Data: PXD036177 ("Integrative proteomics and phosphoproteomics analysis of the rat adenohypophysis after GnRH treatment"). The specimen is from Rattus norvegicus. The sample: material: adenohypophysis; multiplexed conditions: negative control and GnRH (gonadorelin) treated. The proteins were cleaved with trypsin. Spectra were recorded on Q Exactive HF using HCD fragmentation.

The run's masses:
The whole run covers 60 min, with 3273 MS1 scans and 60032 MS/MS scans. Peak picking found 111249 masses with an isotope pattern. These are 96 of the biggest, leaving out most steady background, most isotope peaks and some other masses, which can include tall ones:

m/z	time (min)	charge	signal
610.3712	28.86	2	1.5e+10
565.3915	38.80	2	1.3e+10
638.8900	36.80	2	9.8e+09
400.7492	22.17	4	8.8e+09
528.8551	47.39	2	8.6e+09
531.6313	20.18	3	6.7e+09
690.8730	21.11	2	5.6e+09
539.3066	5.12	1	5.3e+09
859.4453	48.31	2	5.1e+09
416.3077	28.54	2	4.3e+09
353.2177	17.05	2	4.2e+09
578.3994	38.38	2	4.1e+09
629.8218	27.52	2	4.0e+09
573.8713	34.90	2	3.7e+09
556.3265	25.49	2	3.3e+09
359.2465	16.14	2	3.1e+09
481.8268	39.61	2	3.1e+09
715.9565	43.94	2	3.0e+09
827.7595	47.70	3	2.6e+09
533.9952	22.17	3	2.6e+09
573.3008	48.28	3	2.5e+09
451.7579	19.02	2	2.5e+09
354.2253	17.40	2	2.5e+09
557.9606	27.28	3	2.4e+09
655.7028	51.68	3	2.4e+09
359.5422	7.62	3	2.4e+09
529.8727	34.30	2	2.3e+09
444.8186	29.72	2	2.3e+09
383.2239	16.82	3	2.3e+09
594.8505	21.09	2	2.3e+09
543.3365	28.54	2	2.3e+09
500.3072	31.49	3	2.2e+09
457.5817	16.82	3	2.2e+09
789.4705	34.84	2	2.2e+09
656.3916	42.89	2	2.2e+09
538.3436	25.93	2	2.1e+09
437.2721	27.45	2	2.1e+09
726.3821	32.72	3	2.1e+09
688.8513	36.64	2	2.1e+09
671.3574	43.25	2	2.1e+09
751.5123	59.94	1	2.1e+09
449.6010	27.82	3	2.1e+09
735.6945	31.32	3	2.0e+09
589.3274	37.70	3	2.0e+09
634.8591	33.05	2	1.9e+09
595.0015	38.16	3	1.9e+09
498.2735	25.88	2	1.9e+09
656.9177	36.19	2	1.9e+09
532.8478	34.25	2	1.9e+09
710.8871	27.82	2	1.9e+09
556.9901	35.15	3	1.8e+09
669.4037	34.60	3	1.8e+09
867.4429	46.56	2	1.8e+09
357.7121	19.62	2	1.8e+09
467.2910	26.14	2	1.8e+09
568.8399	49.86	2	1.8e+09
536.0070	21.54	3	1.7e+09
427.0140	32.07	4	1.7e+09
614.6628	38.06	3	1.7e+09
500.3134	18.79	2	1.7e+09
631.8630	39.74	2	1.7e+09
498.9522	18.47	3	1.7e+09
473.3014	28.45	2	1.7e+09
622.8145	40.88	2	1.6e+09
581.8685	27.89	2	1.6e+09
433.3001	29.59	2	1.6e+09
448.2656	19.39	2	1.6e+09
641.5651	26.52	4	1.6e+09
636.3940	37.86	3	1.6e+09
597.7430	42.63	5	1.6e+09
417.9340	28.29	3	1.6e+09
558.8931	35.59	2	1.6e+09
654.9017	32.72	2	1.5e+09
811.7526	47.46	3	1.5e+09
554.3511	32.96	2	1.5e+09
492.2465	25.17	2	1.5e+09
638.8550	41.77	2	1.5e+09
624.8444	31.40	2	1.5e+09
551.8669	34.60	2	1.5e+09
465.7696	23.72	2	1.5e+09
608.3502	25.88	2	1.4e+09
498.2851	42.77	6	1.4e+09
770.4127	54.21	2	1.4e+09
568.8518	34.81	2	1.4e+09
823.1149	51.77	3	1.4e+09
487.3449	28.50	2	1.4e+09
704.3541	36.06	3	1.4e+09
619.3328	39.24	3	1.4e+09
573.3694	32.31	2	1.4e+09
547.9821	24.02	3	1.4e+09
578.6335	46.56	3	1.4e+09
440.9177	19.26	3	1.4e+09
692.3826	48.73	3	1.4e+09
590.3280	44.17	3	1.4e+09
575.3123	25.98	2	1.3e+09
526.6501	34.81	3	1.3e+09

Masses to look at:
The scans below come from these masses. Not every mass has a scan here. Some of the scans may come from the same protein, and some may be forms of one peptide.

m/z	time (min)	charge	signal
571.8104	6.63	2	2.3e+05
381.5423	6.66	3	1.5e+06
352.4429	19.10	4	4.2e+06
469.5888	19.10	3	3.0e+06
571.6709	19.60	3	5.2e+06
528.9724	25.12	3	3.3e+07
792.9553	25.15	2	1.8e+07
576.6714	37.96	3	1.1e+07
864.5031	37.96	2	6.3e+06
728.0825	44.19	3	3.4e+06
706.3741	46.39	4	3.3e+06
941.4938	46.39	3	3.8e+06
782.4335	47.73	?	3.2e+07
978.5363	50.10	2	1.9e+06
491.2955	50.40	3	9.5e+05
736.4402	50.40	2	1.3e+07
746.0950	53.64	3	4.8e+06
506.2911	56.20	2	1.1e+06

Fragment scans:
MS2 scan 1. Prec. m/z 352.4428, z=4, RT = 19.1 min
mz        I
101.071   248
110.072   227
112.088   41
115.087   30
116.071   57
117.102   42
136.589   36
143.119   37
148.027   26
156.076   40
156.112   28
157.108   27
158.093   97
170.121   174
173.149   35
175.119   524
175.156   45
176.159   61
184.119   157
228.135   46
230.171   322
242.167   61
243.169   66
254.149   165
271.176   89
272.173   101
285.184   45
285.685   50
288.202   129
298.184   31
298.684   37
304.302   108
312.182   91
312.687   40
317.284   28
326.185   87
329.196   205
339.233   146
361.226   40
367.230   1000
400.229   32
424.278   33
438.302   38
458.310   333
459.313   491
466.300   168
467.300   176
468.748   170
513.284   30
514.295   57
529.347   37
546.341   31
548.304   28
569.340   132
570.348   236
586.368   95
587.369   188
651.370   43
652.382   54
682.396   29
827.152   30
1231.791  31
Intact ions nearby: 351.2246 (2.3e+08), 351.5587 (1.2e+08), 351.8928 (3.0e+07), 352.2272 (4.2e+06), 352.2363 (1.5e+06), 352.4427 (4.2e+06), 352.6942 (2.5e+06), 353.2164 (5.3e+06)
First choice: [+229.1629]-HFHLGDAAGPR (99%)
From: Zinc finger protein 444 (Zfp444, D3ZV88)
Peak assignments:
110.072	immonium H
112.088	immonium R-NH3
136.589	y2++
157.108	y1-H2O
158.093	y1-NH3
175.119	y1
184.119	b1++
230.171	tag ion
272.173	y2
326.185	b3++
329.196	y3
339.233	a1
367.230	b1
400.229	y4
468.748	b6++
514.295	b2

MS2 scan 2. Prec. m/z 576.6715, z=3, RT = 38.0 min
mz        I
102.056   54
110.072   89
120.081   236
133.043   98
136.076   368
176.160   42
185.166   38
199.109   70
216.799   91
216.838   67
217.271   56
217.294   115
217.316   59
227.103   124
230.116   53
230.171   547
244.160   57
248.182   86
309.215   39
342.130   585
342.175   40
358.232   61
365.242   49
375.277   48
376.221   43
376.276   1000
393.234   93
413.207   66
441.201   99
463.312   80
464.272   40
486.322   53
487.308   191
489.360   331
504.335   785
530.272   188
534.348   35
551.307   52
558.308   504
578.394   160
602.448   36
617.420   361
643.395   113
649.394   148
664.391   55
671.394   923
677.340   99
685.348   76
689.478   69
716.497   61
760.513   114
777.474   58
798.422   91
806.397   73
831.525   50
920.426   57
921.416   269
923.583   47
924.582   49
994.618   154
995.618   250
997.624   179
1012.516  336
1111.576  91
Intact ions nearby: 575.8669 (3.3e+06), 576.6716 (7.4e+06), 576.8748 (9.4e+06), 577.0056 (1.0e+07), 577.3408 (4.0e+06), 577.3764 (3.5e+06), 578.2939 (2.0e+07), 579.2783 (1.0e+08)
First choice: [+229.1629]-QEAIPEDVIQK[+229.1629] (99%)
From: Insulin-degrading enzyme (Ide, P35559)
Peak assignments:
102.056	immonium E
199.109	internal PE-CO
227.103	internal PE
230.171	tag ion
244.160	y2-NH3++
309.215	y3++
342.130	internal PED
358.232	b1
376.276	y1
441.201	internal PEDV
486.322	y2-H2O
487.308	y2-NH3
504.335	y2
558.308	b3
617.420	y3
643.395	a4
671.394	b4
831.525	y5
1012.516	b7
1111.576	b8

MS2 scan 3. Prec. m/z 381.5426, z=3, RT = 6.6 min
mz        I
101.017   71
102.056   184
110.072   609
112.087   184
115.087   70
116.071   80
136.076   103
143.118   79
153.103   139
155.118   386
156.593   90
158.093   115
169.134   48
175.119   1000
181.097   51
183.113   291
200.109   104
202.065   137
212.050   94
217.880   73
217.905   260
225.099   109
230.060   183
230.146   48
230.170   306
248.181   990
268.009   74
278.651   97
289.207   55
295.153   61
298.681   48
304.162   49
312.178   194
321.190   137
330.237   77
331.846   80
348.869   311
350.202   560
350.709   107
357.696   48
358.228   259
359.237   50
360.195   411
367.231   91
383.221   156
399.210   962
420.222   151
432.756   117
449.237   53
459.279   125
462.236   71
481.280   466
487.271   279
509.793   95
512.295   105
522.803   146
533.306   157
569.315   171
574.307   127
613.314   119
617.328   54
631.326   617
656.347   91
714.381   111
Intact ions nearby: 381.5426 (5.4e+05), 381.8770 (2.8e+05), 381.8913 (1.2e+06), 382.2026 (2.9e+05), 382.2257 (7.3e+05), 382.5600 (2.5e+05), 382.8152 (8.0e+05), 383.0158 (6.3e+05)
First choice: [+229.1629]-QESGISHR (99%)
From: UPF3B, regulator of nonsense mediated mRNA decay (Upf3b, A0A0U1RRP3)
Peak assignments:
102.056	immonium E
110.072	immonium H
112.087	immonium R-NH3
156.593	y2++
158.093	y1-NH3
175.119	y1
200.109	y3++
225.099	internal SH
230.170	tag ion
295.153	y2-NH3
312.178	y2
330.237	a1
358.228	b1
399.210	y3
459.279	a2
487.271	b2
512.295	y4
569.315	y5
574.307	b3
613.314	b4-H2O
631.326	b4
656.347	y6

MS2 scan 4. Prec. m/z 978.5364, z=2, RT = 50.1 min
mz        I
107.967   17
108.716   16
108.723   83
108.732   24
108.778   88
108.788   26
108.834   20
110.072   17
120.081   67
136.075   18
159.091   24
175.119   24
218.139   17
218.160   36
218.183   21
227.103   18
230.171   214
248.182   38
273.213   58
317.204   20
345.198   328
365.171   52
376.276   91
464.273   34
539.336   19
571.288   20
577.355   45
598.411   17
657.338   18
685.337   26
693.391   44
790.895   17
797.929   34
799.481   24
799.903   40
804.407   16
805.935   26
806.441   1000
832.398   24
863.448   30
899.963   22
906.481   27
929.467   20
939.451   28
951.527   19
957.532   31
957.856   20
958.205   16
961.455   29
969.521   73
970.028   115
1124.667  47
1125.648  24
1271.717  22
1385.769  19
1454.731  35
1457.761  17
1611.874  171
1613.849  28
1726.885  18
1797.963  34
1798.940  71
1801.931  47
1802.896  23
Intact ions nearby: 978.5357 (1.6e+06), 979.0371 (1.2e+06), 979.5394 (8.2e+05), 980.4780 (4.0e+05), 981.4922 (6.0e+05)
First choice: unassigned

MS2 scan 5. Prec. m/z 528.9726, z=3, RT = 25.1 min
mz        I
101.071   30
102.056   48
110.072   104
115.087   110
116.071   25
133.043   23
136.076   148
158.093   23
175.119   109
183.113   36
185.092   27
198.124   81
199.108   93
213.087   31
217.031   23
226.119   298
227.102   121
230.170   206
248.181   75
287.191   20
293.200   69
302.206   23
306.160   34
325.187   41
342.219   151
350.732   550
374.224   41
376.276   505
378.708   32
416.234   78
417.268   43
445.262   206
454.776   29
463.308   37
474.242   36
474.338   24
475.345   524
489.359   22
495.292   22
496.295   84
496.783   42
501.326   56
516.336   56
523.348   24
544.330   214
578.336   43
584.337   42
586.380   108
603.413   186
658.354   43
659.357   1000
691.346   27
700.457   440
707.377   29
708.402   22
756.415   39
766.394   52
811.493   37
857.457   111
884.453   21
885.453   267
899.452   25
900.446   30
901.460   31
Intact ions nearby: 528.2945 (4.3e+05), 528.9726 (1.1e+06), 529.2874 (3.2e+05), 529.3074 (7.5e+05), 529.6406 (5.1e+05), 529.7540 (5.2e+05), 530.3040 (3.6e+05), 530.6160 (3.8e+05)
First choice: [+229.1629]-GSAVDPEPQVK[+229.1629] (99%)
From: Heterochromatin protein 1-binding protein 3 (Hp1bp3, Q6P747)
Peak assignments:
101.071	immonium Q
102.056	immonium E
185.092	internal DP-CO
198.124	internal PQ-CO
199.108	internal PE-CO
213.087	internal DP
226.119	internal PQ
227.102	internal PE
230.170	tag ion
287.191	b1
302.206	y3++
325.187	internal PQV
342.219	y4-NH3++
350.732	y4++
374.224	b2
376.276	y1
417.268	a3
445.262	b3
454.776	y6-H2O++
475.345	y2
516.336	a4
544.330	b4
586.380	y3-NH3
659.357	b5
700.457	y4
756.415	b6
811.493	y5-H2O
857.457	a7
885.453	b7

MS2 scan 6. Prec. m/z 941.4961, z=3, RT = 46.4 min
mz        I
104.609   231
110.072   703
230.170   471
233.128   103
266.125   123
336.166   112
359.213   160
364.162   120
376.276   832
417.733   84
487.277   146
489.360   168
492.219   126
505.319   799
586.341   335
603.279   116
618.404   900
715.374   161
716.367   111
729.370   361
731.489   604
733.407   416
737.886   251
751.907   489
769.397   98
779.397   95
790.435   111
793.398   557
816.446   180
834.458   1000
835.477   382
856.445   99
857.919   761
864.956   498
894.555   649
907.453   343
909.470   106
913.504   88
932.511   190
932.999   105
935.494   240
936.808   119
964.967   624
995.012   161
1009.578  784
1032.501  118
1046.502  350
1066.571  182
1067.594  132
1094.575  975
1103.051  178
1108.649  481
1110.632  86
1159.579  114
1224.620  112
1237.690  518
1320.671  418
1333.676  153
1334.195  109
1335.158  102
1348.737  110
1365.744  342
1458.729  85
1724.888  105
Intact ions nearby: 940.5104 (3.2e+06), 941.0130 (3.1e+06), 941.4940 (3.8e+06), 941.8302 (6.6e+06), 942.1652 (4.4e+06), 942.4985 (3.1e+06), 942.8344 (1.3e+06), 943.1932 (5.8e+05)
First choice: [+229.1629]-EQVFTPYPEHQEVDYLIEK[+229.1629] (99%)
From: FAST kinase domain-containing protein 4 (Tbrg4, Q5M9G9)
Peak assignments:
110.072	immonium H
230.170	tag ion
266.125	internal HQ
359.213	b1
364.162	internal PEH
376.276	y1
487.277	b2
492.219	internal PEHQ
505.319	y2
586.341	b3
618.404	y3
729.370	b10++
731.489	y4
733.407	b4
751.907	y10++
793.398	b11++
816.446	b5-H2O
834.458	b5
856.445	y12-NH3++
857.919	b12++
864.956	y12++
894.555	y5
907.453	b13++
913.504	b6-H2O
935.494	precursor-H2O+++
964.967	b14++
995.012	y14++
1009.578	y6
1046.502	b15++
1094.575	b7
1103.051	b16++
1108.649	y7
1159.579	b17++
1237.690	y8
1320.671	b9
1365.744	y9

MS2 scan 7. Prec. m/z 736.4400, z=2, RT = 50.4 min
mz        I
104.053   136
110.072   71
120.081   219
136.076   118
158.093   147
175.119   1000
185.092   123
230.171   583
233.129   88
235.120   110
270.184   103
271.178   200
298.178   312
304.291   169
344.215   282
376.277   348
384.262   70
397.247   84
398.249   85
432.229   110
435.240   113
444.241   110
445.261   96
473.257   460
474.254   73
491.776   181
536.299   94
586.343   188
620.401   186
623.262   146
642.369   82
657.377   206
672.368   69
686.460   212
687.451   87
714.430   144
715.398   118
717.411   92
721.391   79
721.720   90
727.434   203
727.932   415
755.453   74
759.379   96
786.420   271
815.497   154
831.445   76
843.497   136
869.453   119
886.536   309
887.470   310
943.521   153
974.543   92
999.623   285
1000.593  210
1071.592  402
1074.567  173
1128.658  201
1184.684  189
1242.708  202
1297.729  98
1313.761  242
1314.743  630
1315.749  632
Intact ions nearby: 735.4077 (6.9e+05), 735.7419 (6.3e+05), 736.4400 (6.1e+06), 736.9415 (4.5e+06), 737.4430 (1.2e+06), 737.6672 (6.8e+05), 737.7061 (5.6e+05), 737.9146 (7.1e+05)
First choice: [+229.1629]-NELAETLALLR (99%)
From: Remodeling and spacing factor 1 (Rsf1, D3ZGQ8)
Peak assignments:
158.093	y1-NH3
175.119	y1
230.171	tag ion
271.178	y2-NH3
344.215	b1
384.262	y3-NH3
445.261	a2
473.257	b2
586.343	b3
657.377	b4
686.460	y6
727.434	precursor-H2O++
727.932	precursor-NH3++
786.420	b5
815.497	y7
869.453	b6-H2O
886.536	y8
887.470	b6
999.623	y9
1071.592	b8
1128.658	y10
1184.684	b9

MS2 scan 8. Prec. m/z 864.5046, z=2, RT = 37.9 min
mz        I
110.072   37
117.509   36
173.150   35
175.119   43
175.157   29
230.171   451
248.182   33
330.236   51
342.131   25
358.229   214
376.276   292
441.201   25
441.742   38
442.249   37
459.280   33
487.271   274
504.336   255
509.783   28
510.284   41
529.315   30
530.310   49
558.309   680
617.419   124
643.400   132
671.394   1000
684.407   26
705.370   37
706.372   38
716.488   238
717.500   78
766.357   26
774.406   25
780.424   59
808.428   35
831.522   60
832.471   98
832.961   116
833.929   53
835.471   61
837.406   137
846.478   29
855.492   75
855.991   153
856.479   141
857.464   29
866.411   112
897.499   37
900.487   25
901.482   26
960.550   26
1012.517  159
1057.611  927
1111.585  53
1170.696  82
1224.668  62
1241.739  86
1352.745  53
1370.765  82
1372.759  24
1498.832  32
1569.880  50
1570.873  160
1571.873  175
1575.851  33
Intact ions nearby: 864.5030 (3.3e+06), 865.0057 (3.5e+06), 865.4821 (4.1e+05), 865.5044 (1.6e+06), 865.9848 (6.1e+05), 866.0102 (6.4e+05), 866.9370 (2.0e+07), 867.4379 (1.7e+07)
The same neutral mass as scan 2, in a different charge state and at about the same time. Shared peaks include scan 2's b3, b4, b7, b8, y1, y2, y3 and y5.
First choice: [+229.1629]-QEAIPEDVIQK[+229.1629] (99%)
From: Insulin-degrading enzyme (Ide, P35559)
Peak assignments:
230.171	tag ion
330.236	a1
342.131	internal PED
358.229	b1
376.276	y1
441.201	internal PEDV
459.280	a2
487.271	b2
504.336	y2
530.310	a3
558.309	b3
617.419	y3
643.400	a4
671.394	b4
716.488	y4
831.522	y5
855.492	precursor-H2O++
855.991	precursor-NH3++
960.550	y6
1012.517	b7
1057.611	y7
1111.585	b8
1170.696	y8
1224.668	b9
1241.739	y9
1370.765	y10

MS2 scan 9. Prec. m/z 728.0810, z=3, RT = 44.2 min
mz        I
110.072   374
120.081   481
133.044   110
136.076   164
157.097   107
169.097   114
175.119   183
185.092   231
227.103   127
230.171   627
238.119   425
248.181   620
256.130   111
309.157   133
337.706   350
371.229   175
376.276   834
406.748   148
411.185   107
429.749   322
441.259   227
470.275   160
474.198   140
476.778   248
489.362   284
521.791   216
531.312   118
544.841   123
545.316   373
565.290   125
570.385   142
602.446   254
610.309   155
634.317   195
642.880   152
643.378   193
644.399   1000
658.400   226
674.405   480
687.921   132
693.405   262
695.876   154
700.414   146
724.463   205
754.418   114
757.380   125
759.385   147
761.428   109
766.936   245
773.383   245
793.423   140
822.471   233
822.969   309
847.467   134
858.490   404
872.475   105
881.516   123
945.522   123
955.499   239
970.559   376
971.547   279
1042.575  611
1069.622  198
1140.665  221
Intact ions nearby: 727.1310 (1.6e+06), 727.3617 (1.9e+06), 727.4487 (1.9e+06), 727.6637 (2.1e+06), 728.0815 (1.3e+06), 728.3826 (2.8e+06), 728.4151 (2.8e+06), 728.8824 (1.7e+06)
First choice: [+229.1629]-GPFLPASAVAPSPSPSNK[+229.1629] (99%)
From: FAST kinase domain-containing protein 4 (Tbrg4, Q5M9G9)
Peak assignments:
120.081	immonium F
230.171	tag ion
238.119	internal PAS-H2O
256.130	internal PAS
337.706	y4++
376.276	y1
429.749	y6++
521.791	y8++
531.312	b3
644.399	b4
674.405	y4
858.490	y6
881.516	b7-H2O
945.522	y7
970.559	b8
1042.575	y8
1069.622	b9
1140.665	b10

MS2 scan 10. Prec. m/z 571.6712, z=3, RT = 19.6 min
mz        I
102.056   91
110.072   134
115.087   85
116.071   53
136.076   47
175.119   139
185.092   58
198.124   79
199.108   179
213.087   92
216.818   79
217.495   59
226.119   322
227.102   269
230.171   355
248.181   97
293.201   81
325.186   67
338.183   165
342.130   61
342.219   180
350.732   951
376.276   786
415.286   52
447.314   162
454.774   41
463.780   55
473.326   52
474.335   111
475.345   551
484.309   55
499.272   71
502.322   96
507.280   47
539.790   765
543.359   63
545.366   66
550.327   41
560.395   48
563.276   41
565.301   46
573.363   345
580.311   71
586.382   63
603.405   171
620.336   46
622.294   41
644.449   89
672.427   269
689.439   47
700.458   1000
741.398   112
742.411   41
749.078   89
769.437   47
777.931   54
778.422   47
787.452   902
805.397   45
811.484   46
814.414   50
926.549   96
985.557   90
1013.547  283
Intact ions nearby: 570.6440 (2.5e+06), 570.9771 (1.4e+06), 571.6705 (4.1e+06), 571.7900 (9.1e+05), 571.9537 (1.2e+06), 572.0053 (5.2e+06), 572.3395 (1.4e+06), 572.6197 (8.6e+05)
Compared with scan 5, this peptide measures about 128.10 Da heavier. Recurring here: scan 5's y1, y2, y4 and y4++. Moved by the same mass: scan 5's b1 to 415.286 (b2 here), b2 to 502.322 (b3 here), b3 to 573.363 (b4 here), b4 to 672.427 (b5 here), b5 to 787.452 (b6 here).
First choice: K[+229.1629]GSAVDPEPQVK[+229.1629] (80%); or [+229.1629]-KGSAVDPEPQVK[+229.1629] (20%)
The doubt is over which residue is modified.
From: Heterochromatin protein 1-binding protein 3 (Hp1bp3, Q6P747)
Peak assignments, taking the likeliest candidate:
102.056	immonium E
185.092	internal DP-CO
198.124	internal PQ-CO
199.108	internal PE-CO
213.087	internal DP
226.119	internal PQ
227.102	internal PE
230.171	tag ion
325.186	internal PQV
342.130	internal DPE
342.219	y4-NH3++
350.732	y4++
376.276	y1
415.286	b2
454.774	y6-H2O++
463.780	y6++
475.345	y2
484.309	b3-H2O
502.322	b3
507.280	b8++
573.363	b4
586.382	y3-NH3
603.405	y3
672.427	b5
700.458	y4
769.437	b6-H2O
787.452	b6
811.484	y5-H2O
926.549	y6
985.557	a8
1013.547	b8

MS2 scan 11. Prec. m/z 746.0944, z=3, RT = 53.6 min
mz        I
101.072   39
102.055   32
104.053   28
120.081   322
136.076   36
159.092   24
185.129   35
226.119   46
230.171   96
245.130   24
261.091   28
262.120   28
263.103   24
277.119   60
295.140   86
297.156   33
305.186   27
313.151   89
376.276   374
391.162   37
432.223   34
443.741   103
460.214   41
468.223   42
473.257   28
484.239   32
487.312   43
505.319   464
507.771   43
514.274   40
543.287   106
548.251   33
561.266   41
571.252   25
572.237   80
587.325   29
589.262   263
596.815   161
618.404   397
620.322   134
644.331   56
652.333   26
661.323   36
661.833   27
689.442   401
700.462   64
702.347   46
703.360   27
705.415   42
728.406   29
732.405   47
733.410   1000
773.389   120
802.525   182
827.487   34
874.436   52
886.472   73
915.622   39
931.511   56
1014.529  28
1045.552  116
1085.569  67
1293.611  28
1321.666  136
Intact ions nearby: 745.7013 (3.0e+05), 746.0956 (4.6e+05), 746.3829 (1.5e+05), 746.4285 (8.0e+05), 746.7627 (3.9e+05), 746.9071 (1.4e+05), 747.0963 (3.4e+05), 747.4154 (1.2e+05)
First choice: [+229.1629]-NEFIPTNFEILALEK[+229.1629] (99%)
From: Insulin-degrading enzyme (Ide, P35559)
Peak assignments:
102.055	immonium E
120.081	immonium F
185.129	internal LA
230.171	tag ion
262.120	internal NF
277.119	internal EF
295.140	internal PTN-H2O
313.151	internal PTN
376.276	y1
391.162	internal NFE
473.257	b2
487.312	y2-H2O
505.319	y2
589.262	internal PTNFE
618.404	y3
620.322	b3
689.442	y4
702.347	internal PTNFEI
705.415	a4
733.410	b4
802.525	y5
931.511	b6
1045.552	b7
1321.666	b9

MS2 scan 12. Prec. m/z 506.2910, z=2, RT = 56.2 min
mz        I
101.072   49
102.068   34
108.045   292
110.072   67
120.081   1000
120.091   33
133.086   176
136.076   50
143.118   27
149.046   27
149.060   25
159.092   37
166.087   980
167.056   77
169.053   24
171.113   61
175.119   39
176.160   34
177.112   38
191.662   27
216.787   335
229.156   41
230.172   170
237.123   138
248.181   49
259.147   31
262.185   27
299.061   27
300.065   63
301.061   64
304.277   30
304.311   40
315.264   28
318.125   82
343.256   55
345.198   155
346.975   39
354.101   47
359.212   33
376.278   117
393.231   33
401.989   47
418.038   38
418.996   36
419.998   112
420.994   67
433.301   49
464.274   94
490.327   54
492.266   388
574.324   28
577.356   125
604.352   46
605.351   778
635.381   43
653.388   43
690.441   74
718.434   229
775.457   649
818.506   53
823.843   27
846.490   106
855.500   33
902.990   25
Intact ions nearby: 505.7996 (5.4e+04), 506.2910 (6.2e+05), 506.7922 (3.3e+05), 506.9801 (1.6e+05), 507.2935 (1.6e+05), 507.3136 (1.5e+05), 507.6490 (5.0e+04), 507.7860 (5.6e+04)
First choice: [+229.1629]-DFLLGAF (98%)
From: Bifunctional epoxide hydrolase 2 (Ephx2, P80299)
Peak assignments:
120.081	immonium F
143.118	internal LG-CO
166.087	y1
171.113	internal LG
230.172	tag ion
237.123	y2
345.198	b1
464.274	a2
492.266	b2
577.356	a3
605.351	b3
690.441	a4
718.434	b4
775.457	b5
846.490	b6

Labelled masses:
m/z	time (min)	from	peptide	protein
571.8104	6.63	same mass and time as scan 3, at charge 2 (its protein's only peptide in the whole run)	[+229.1629]-QESGISHR	Upf3b (rests on one peptide)
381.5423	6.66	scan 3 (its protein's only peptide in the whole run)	[+229.1629]-QESGISHR	Upf3b (rests on one peptide)
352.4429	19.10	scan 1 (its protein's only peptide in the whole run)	[+229.1629]-HFHLGDAAGPR	Zfp444 (rests on one peptide)
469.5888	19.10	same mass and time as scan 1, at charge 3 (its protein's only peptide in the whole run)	[+229.1629]-HFHLGDAAGPR	Zfp444 (rests on one peptide)
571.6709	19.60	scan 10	K[+229.1629]GSAVDPEPQVK[+229.1629] (site uncertain)	Hp1bp3
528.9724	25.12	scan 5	[+229.1629]-GSAVDPEPQVK[+229.1629]	Hp1bp3
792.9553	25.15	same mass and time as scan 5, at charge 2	[+229.1629]-GSAVDPEPQVK[+229.1629]	Hp1bp3
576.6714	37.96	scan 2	[+229.1629]-QEAIPEDVIQK[+229.1629]	Ide
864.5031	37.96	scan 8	[+229.1629]-QEAIPEDVIQK[+229.1629]	Ide
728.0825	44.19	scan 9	[+229.1629]-GPFLPASAVAPSPSPSNK[+229.1629]	Tbrg4
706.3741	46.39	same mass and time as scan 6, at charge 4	[+229.1629]-EQVFTPYPEHQEVDYLIEK[+229.1629]	Tbrg4
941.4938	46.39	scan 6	[+229.1629]-EQVFTPYPEHQEVDYLIEK[+229.1629]	Tbrg4
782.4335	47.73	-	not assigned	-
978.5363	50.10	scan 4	not assigned	-
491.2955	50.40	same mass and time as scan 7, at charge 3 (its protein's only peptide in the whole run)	[+229.1629]-NELAETLALLR	Rsf1 (rests on one peptide)
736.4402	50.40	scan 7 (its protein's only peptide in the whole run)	[+229.1629]-NELAETLALLR	Rsf1 (rests on one peptide)
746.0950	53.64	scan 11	[+229.1629]-NEFIPTNFEILALEK[+229.1629]	Ide
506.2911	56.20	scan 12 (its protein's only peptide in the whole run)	[+229.1629]-DFLLGAF	Ephx2 (rests on one peptide)

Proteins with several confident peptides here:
- Scans 2, 8 and 11: 2 peptides of Insulin-degrading enzyme (Ide, P35559). These scans cover residues 502-512 and 528-542 of its 1019 residues.
- Scans 5 and 10: 2 peptides of Heterochromatin protein 1-binding protein 3 (Hp1bp3, Q6P747). These scans cover residues 245-256 of its 553 residues.
- Scans 6 and 9: 2 peptides of FAST kinase domain-containing protein 4 (Tbrg4, Q5M9G9). These scans cover residues 58-76 and 468-485 of its 629 residues.